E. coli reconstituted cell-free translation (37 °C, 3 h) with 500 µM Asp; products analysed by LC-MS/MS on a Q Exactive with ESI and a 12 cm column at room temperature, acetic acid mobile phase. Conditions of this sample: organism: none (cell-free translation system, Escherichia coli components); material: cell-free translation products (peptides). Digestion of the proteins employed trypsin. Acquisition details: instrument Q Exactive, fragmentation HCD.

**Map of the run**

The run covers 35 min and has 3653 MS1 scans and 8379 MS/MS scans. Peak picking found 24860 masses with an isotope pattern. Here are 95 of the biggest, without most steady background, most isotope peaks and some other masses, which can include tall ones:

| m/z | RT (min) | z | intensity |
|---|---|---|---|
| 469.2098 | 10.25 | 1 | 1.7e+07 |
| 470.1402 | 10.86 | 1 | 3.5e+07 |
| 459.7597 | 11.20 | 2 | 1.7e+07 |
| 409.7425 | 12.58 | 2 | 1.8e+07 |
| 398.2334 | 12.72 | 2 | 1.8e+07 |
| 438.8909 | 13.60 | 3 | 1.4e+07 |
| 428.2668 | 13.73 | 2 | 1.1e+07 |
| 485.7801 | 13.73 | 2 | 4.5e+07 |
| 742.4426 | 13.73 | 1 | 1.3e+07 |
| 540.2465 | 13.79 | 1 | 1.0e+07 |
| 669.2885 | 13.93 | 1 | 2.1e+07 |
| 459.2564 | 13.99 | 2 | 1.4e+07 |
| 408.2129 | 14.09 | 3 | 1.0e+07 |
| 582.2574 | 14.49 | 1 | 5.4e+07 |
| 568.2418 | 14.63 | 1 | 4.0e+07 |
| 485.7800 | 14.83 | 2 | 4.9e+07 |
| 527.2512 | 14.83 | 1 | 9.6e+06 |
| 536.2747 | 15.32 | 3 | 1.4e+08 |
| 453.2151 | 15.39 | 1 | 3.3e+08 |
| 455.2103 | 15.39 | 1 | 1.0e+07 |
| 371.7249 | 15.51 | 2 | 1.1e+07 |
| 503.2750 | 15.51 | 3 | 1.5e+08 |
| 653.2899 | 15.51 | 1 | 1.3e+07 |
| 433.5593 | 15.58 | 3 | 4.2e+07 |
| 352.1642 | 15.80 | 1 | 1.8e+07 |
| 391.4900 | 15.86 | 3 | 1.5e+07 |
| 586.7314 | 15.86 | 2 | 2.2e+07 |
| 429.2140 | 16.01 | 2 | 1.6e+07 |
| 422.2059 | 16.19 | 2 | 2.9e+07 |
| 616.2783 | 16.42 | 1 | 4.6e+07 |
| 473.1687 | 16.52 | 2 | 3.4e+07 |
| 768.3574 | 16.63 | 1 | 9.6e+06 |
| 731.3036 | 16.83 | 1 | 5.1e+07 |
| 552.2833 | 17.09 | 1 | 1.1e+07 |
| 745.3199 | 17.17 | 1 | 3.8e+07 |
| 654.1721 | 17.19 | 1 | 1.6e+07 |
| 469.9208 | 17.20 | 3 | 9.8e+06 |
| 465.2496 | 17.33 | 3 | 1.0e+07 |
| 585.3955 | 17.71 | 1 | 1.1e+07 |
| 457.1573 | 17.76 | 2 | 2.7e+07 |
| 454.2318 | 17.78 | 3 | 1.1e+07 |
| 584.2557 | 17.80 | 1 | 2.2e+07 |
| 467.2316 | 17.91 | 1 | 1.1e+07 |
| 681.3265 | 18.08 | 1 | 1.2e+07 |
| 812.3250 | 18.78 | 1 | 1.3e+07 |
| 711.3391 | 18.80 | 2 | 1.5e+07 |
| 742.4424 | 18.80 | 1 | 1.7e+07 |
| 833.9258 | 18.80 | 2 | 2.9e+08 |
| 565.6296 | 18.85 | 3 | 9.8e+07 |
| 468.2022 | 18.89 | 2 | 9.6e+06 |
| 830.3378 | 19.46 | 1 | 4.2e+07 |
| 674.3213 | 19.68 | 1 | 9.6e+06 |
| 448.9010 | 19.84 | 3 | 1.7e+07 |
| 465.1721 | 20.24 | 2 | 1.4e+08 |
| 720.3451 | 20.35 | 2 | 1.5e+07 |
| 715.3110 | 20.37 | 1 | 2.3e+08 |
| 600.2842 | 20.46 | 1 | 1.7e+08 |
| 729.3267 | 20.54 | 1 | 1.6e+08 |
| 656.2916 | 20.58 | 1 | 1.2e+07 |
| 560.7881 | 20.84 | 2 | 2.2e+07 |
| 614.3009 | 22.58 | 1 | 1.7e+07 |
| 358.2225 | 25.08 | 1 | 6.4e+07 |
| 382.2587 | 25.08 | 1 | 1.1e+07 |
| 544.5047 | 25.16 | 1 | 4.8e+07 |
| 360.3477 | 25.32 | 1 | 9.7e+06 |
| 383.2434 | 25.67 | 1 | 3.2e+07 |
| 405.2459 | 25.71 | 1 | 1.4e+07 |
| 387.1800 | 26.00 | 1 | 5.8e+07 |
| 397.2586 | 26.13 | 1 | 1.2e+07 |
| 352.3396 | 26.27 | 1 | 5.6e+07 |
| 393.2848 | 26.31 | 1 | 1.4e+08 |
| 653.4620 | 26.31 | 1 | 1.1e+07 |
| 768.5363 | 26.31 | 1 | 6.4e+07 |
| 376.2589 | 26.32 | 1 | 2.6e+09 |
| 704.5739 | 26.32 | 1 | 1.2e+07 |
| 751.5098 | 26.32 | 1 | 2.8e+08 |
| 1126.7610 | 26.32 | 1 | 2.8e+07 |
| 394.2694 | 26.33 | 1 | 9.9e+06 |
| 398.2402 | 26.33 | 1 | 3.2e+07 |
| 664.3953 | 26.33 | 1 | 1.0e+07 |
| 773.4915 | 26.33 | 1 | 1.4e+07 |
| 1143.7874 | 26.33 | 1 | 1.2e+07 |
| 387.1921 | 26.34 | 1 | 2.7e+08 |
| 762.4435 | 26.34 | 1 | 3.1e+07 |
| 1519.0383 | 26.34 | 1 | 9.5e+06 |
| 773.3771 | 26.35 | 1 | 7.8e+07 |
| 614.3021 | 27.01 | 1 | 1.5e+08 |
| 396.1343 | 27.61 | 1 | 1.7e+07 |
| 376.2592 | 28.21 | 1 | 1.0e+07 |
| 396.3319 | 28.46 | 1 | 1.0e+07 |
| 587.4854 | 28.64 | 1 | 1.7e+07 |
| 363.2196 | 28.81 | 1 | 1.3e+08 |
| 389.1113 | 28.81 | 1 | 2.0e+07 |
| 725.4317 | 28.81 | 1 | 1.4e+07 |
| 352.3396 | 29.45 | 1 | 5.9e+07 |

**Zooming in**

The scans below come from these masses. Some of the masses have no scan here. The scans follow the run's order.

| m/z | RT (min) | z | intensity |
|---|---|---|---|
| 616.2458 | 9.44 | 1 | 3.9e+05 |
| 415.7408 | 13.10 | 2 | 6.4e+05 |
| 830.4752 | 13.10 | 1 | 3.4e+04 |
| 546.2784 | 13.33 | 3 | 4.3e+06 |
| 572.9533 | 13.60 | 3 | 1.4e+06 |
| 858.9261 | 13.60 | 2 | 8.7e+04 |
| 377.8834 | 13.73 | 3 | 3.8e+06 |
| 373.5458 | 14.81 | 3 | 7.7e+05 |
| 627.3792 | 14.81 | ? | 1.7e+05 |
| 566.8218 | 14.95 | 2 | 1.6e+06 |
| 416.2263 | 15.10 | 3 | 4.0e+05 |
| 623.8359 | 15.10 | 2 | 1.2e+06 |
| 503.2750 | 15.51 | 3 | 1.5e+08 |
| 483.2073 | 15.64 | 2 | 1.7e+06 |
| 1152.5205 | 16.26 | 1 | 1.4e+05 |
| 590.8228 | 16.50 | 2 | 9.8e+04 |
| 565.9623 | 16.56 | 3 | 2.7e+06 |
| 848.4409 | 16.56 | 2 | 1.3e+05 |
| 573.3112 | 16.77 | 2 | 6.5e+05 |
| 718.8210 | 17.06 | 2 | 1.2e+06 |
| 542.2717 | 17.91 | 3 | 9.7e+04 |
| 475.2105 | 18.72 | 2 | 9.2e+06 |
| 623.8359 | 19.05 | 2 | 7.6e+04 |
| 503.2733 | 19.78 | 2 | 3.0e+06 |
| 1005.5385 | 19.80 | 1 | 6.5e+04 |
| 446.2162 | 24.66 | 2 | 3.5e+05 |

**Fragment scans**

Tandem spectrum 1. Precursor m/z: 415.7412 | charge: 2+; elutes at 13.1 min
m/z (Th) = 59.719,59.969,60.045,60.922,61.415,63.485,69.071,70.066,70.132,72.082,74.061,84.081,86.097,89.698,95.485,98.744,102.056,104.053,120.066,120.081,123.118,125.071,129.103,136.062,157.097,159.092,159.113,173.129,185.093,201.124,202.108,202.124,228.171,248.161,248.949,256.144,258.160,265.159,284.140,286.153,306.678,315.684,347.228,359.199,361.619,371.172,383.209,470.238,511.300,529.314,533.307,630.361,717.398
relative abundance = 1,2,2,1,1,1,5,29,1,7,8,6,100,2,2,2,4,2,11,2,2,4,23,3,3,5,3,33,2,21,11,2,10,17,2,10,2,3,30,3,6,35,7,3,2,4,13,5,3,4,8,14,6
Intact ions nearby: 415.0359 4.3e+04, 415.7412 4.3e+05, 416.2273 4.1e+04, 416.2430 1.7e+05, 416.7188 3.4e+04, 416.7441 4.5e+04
Call: ISPWVKT
How sure: very high
Not ruled out: nothing close
Peak identities: imm(S) = 60.045; imm(P) = 70.066; imm(V) = 72.082; imm(T) = 74.061; imm(K-NH3) = 84.081; imm(L/I) = 86.097; y_1-H2O = 102.056; y_1 = 120.066; int. SP-CO = 157.097; imm(W) = 159.092; a_2 = 173.129; int. SP = 185.093; b_2 = 201.124; int. VK = 228.171; y_2 = 248.161; int. PW-CO = 256.144; int. WV-CO = 258.160; int. PW = 284.140; int. WV = 286.153; y_5-H2O^2 = 306.678; y_5^2 = 315.684; y_3 = 347.228; y_6^2 = 359.199; int. SPW = 371.172; int. PWV = 383.209; int. SPWV = 470.238; int. PWVK = 511.300; y_4 = 533.307; y_5 = 630.361; y_6 = 717.398

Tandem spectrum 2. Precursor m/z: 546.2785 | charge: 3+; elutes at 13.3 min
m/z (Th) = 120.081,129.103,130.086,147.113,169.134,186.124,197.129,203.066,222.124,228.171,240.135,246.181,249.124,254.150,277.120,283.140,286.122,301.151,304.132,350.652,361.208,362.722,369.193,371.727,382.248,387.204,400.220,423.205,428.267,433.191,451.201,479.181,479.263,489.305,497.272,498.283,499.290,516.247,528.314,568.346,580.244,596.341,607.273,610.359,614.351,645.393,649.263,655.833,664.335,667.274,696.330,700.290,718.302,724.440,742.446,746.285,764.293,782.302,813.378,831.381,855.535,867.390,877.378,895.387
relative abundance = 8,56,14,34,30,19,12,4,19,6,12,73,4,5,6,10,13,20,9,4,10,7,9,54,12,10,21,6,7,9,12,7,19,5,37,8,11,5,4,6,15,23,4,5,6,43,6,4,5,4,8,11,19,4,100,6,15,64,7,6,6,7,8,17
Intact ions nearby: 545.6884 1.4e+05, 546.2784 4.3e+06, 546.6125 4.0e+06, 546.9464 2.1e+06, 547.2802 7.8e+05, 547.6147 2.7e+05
Call: unassigned

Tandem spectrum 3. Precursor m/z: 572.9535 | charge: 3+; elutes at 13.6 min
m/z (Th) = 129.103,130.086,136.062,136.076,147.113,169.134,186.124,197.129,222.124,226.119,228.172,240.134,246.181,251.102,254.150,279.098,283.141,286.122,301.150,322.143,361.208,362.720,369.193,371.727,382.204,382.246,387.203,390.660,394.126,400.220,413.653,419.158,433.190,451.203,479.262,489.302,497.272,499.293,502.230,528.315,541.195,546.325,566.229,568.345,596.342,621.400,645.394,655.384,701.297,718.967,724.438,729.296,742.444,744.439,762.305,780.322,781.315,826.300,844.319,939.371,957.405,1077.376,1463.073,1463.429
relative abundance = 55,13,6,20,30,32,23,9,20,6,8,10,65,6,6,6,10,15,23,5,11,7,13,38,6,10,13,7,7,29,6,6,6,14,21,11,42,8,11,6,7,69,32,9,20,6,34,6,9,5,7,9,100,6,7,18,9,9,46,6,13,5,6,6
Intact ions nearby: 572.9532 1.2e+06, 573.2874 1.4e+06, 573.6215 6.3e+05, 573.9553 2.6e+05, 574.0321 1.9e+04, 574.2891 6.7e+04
Call: FDFDVFDSPVGKDVK as its M+2 isotope
How sure: high
Not ruled out: M(ox)KFDFDSSPVGKDVK as its M+1 isotope, very low
More than one sequence is compatible with the scan.
Peak identities, assuming the first: y_1-H2O = 129.103; y_1-NH3 = 130.086; y_1 = 147.113; y_2-H2O = 228.172; y_2 = 246.181; int. PVG = 254.150; int. GKD = 301.150; y_3 = 361.208; y_7-H2O^2 = 362.720; y_7^2 = 371.727; int. PVGK = 382.246; int. VGKD = 400.220; y_4 = 489.302; int. PVGKD = 497.272; y_5-H2O = 528.315; y_5 = 546.325; int. PVGKDV = 596.342; y_6 = 645.394; y_7-H2O = 724.438; y_7 = 742.444

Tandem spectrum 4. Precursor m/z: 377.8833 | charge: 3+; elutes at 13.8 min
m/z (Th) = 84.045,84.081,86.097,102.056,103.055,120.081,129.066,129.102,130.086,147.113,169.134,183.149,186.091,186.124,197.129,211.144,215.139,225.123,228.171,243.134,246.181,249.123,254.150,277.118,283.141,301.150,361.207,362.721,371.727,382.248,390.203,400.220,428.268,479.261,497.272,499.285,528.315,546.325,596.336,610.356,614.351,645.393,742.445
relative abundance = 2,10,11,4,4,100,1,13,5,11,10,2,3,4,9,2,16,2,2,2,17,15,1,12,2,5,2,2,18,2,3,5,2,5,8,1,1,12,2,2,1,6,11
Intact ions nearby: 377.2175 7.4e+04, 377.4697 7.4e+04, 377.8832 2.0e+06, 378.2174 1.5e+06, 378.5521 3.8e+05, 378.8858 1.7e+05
Call: no confident match

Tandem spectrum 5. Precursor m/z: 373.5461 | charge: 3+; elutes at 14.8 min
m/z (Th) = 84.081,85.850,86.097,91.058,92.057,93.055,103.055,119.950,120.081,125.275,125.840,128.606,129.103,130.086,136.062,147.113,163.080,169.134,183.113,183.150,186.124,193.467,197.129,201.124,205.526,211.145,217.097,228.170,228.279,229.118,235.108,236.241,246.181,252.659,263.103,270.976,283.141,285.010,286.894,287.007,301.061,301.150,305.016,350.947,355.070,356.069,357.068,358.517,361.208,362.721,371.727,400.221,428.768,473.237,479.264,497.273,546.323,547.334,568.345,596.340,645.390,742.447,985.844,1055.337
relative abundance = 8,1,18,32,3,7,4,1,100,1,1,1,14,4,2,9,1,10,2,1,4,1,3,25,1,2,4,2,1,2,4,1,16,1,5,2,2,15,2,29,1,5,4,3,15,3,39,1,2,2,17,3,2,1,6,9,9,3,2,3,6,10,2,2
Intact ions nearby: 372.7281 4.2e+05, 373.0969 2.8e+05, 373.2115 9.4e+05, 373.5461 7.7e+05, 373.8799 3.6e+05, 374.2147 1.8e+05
Call: FDLPVGKDVK as its M+1 isotope
How sure: very high
Not ruled out: nothing close
Peak identities: imm(K-NH3) = 84.081; imm(L/I) = 86.097; imm(F) = 120.081; y_1-H2O = 129.103; y_1-NH3 = 130.086; y_1 = 147.113; int. PV-CO = 169.134; int. LP-CO = 183.150; int. GK = 186.124; int. PV = 197.129; int. DL-CO = 201.124; int. LP = 211.145; y_2-H2O = 228.170; int. DL = 229.118; a_2 = 235.108; y_2 = 246.181; b_2 = 263.103; int. GKD = 301.150; y_3 = 361.208; y_7-H2O^2 = 362.721; y_7^2 = 371.727; int. VGKD = 400.221; b_4 = 473.237; int. PVGKD = 497.273; y_5 = 546.323; int. PVGKDV = 596.340; y_6 = 645.390; y_7 = 742.447

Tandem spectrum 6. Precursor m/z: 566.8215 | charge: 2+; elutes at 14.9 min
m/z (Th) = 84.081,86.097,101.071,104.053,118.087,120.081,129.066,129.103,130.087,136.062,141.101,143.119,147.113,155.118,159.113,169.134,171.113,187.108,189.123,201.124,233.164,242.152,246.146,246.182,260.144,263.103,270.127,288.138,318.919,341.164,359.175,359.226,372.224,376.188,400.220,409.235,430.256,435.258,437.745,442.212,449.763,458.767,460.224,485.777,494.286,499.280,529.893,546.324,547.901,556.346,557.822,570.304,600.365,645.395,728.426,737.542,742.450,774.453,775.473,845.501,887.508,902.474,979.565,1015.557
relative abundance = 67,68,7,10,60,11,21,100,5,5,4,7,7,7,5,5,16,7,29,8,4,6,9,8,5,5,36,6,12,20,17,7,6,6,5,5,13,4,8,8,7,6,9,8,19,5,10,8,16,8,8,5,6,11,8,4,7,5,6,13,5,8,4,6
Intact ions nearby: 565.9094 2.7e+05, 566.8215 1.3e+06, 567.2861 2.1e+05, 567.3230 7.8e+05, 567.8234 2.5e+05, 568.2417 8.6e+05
Call: FDKPVGKDVK
How sure: high
Not ruled out: nothing close
Peak identities: imm(K-NH3) = 84.081; imm(F) = 120.081; y_1-H2O = 129.103; y_1-NH3 = 130.087; y_1 = 147.113; y_2 = 246.182; b_2 = 263.103; y_5 = 546.324; prec-H2O^2 = 557.822; y_6 = 645.395; y_7 = 742.450

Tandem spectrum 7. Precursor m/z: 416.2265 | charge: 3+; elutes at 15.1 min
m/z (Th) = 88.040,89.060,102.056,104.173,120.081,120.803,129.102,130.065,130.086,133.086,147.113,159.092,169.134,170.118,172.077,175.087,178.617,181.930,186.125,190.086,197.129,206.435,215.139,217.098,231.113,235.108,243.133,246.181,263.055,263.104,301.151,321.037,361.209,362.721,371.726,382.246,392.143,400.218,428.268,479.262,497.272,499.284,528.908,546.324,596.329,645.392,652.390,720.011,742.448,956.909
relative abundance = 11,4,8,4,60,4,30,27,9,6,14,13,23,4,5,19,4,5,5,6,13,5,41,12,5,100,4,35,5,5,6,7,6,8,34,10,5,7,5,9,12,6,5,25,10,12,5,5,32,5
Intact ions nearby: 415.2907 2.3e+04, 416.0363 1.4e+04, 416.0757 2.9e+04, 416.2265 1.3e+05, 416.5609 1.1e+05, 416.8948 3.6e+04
Call: FDELPVGKDVK
How sure: very high
Not ruled out: nothing close
Peak identities: imm(D) = 88.040; imm(E) = 102.056; imm(F) = 120.081; y_1-H2O = 129.102; y_1-NH3 = 130.086; y_1 = 147.113; int. PV-CO = 169.134; int. GK = 186.125; int. PV = 197.129; int. EL-CO = 215.139; a_2 = 235.108; int. EL = 243.133; y_2 = 246.181; b_2 = 263.104; int. GKD = 301.151; y_3 = 361.209; y_7-H2O^2 = 362.721; y_7^2 = 371.726; int. PVGK = 382.246; b_3 = 392.143; int. VGKD = 400.218; y_8^2 = 428.268; int. PVGKD = 497.272; y_5 = 546.324; y_6 = 645.392; y_7 = 742.448

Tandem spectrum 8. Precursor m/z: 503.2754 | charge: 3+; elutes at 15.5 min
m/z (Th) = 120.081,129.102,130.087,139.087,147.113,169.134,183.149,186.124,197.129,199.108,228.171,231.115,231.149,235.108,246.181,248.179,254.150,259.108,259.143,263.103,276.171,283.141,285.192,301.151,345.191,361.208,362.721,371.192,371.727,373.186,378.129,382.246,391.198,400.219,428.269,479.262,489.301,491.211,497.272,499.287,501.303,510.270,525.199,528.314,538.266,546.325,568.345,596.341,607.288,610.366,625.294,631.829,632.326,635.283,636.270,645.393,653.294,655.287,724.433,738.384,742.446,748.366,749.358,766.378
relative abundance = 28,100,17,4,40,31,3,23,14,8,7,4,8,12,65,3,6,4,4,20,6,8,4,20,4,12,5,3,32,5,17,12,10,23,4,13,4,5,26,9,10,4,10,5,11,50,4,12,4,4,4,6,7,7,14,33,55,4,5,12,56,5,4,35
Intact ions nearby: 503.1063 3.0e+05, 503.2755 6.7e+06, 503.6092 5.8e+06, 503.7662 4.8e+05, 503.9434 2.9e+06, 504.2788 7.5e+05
Call: unidentified

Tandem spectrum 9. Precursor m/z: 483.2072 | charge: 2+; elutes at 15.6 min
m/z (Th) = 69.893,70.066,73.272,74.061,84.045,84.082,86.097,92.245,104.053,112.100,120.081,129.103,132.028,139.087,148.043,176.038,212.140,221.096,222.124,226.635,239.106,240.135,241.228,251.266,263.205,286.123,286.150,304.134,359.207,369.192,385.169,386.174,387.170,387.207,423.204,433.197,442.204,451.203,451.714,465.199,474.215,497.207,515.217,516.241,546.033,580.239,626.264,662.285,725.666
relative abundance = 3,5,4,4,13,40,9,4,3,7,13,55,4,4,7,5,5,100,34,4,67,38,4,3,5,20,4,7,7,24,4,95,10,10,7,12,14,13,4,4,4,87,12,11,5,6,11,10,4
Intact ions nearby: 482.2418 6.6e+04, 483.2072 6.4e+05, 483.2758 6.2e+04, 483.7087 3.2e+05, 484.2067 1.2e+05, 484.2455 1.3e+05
Call: unidentified

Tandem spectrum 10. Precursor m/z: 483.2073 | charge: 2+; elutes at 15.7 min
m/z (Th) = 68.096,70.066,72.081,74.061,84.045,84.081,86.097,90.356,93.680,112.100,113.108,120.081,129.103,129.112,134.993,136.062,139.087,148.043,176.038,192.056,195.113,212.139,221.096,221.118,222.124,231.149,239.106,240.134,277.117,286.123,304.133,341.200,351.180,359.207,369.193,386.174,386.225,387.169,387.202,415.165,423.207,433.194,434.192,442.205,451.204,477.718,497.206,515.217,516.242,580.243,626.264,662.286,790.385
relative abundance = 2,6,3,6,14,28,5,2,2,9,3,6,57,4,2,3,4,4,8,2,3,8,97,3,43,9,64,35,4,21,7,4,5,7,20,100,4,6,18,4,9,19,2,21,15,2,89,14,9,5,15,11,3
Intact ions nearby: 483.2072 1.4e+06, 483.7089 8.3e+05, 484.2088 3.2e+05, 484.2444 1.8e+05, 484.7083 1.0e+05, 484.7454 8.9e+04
Call: not identified

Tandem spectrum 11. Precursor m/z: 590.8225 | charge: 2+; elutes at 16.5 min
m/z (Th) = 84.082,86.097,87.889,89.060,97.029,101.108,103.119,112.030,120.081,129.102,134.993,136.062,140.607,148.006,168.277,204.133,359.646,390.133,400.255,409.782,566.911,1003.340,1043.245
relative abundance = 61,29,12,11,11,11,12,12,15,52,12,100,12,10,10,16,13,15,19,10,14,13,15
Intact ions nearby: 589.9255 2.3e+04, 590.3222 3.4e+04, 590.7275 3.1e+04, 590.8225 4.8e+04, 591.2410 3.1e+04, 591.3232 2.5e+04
Call: KFDFDKPVGK
How sure: low
Not ruled out: nothing close
Peak identities: imm(K-NH3) = 84.082; a_1 = 101.108; imm(F) = 120.081; y_1-H2O = 129.102; y_2 = 204.133; y_4 = 400.255

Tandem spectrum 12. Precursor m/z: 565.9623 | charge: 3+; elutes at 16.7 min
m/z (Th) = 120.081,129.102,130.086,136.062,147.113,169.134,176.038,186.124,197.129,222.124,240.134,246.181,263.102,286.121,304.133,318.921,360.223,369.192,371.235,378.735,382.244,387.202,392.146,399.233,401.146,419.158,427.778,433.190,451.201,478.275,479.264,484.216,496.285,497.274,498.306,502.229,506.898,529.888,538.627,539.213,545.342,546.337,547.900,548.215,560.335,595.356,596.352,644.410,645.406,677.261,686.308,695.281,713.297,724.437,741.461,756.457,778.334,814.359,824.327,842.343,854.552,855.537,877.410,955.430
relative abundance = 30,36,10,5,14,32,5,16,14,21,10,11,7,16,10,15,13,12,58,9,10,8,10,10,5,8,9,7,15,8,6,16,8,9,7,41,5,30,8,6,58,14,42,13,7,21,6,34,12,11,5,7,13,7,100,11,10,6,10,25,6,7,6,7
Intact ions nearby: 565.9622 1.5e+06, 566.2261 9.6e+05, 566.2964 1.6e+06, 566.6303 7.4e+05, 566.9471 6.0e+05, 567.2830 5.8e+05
Call: (fo)-M(ox)KFDFDLILPWVK
How sure: high
Not ruled out: nothing close
Peak identities: imm(F) = 120.081; y_1-H2O = 129.102; y_1-NH3 = 130.086; y_1 = 147.113; b_1 = 176.038; b_2-CH4SO = 240.134; y_2 = 246.181; b_2-H2O = 286.121; b_2 = 304.133; b_3-CH4SO = 387.202; b_3-H2O = 433.190; b_3 = 451.201; b_4-CH4SO = 502.229; b_4-H2O = 548.215; b_5-H2O = 695.281; b_5 = 713.297; b_7-CH4SO = 877.410

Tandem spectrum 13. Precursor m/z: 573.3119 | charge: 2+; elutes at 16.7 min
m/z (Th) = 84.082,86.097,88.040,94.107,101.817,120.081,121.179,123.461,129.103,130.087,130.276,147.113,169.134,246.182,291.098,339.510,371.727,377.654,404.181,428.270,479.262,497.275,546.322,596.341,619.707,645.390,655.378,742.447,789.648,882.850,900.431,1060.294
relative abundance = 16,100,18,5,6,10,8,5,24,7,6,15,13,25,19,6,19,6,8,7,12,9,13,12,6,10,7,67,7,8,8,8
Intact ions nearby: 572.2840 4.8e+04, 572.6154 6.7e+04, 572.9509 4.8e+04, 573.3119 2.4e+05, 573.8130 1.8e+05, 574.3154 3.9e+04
Call: (fo)-FDLPVGKDVK
How sure: high
Not ruled out: nothing close
Peak identities: imm(K-NH3) = 84.082; imm(L/I) = 86.097; imm(D) = 88.040; imm(F) = 120.081; y_1-H2O = 129.103; y_1-NH3 = 130.087; y_1 = 147.113; y_2 = 246.182; b_2 = 291.098; y_7^2 = 371.727; b_3 = 404.181; y_8^2 = 428.270; int. PVGKD = 497.275; y_5 = 546.322; int. PVGKDV = 596.341; y_6 = 645.390; y_7 = 742.447

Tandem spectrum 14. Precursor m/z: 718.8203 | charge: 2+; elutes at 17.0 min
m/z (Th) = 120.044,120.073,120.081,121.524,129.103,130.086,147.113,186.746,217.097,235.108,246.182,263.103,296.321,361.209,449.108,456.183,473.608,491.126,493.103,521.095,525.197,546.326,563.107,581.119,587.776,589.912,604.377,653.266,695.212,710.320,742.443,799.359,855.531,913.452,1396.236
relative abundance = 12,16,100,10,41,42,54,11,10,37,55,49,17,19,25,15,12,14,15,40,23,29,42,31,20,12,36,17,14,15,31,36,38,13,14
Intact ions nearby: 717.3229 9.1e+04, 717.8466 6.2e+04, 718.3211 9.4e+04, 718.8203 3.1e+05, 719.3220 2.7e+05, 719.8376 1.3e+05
Call: FDFDYFDSPVGK
How sure: low
Not ruled out: nothing close
Peak identities: imm(F) = 120.081; y_1-H2O = 129.103; y_1-NH3 = 130.086; y_1 = 147.113; a_2 = 235.108; b_2 = 263.103; b_4 = 525.197; y_10^2 = 587.776; prec-NH3^2 = 710.320

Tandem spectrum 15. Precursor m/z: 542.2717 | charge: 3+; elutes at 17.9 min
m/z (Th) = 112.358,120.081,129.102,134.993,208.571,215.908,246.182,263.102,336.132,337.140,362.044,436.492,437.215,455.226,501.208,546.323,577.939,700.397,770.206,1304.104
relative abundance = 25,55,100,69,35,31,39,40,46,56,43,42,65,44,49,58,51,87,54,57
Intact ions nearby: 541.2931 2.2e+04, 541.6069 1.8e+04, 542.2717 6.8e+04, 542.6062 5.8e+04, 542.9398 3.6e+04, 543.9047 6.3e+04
Call: FDFDRDSPVGKDVK
How sure: low
Not ruled out: nothing close
Peak identities: imm(F) = 120.081; y_1-H2O = 129.102; y_2 = 246.182; b_2 = 263.102; y_5 = 546.323

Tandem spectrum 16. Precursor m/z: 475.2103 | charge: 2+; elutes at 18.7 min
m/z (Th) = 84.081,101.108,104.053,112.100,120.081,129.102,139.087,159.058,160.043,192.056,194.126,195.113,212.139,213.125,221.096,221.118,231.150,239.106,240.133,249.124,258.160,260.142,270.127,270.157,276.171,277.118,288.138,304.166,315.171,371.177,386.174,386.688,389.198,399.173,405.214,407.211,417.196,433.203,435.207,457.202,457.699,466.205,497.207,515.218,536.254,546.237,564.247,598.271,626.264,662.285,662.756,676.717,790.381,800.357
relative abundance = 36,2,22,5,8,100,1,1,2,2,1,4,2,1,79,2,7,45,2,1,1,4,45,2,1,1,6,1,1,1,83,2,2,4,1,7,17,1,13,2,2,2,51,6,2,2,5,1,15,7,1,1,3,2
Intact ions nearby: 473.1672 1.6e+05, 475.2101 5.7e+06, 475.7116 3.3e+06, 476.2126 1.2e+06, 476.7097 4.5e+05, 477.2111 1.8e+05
Call: none found

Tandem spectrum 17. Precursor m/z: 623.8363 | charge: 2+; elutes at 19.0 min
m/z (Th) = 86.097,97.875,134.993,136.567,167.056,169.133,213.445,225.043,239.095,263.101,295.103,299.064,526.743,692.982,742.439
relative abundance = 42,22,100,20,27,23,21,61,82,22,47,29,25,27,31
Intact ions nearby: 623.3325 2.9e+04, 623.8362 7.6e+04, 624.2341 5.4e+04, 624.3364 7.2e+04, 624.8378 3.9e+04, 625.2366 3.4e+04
Call: FDELPVGKDVK
How sure: low
Not ruled out: nothing close
Peak identities: imm(L/I) = 86.097; b_2 = 263.101; y_7 = 742.439

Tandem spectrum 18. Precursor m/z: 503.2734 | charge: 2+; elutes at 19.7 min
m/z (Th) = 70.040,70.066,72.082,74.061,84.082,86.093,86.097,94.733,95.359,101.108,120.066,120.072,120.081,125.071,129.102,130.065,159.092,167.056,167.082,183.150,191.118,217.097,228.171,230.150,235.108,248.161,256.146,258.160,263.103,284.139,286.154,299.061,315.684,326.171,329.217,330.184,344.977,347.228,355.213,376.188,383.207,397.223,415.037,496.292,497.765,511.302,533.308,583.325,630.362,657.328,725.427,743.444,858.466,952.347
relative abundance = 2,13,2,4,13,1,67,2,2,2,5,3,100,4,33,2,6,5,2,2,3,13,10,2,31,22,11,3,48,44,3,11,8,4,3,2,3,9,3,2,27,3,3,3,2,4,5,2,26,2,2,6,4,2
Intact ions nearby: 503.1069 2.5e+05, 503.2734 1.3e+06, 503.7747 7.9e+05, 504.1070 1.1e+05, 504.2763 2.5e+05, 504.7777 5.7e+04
Call: FDLPWVKT
How sure: very high
Not ruled out: nothing close
Peak identities: imm(P) = 70.066; imm(V) = 72.082; imm(T) = 74.061; imm(K-NH3) = 84.082; imm(L/I) = 86.097; imm(K) = 101.108; y_1 = 120.066; imm(F) = 120.081; imm(W) = 159.092; int. VK = 228.171; y_2-H2O = 230.150; a_2 = 235.108; y_2 = 248.161; int. PW-CO = 256.146; int. WV-CO = 258.160; b_2 = 263.103; int. PW = 284.139; int. WV = 286.154; y_5^2 = 315.684; int. DLP = 326.171; y_3-H2O = 329.217; y_3 = 347.228; b_3 = 376.188; int. PWV = 383.207; int. LPW = 397.223; int. LPWV = 496.292; int. PWVK = 511.302; y_4 = 533.308; y_5 = 630.362; y_6-H2O = 725.427; y_6 = 743.444; y_7 = 858.466

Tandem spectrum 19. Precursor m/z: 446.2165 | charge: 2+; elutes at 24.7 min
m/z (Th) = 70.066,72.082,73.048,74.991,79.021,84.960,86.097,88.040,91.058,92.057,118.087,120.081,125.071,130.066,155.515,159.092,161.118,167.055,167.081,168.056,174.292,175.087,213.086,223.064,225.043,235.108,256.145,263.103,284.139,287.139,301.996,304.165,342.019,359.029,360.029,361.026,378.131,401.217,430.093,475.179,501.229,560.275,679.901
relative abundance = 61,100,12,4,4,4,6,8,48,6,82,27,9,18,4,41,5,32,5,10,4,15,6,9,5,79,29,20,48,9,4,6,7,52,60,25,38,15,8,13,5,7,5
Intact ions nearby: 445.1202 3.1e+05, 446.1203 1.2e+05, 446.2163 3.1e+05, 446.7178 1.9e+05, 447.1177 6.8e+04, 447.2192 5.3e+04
Call: unknown

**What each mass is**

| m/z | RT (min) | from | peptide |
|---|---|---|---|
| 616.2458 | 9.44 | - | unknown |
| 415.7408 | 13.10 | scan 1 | ISPWVKT |
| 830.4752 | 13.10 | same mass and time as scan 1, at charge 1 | ISPWVKT |
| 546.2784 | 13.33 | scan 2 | unknown |
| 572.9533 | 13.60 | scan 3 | FDFDVFDSPVGKDVK as its M+2 isotope |
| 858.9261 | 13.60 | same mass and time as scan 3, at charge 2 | FDFDVFDSPVGKDVK as its M+2 isotope |
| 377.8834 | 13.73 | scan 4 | unknown |
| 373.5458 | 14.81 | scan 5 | FDLPVGKDVK as its M+1 isotope |
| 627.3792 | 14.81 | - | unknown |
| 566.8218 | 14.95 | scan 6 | FDKPVGKDVK |
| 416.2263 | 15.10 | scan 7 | FDELPVGKDVK |
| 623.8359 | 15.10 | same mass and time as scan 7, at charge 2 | FDELPVGKDVK |
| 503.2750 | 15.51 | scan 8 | unknown |
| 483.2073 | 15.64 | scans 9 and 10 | unknown |
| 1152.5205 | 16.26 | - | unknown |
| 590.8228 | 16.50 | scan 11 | KFDFDKPVGK (uncertain) |
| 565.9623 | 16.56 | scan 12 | (fo)-M(ox)KFDFDLILPWVK |
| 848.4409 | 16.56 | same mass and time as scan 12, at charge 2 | (fo)-M(ox)KFDFDLILPWVK |
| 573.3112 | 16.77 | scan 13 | (fo)-FDLPVGKDVK |
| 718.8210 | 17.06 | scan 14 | FDFDYFDSPVGK (only a guess) |
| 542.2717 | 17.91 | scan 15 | FDFDRDSPVGKDVK (uncertain) |
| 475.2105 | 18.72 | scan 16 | unknown |
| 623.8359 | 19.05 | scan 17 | FDELPVGKDVK (uncertain) |
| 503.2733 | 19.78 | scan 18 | FDLPWVKT |
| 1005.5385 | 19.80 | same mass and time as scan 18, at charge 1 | FDLPWVKT |
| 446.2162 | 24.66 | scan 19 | unknown |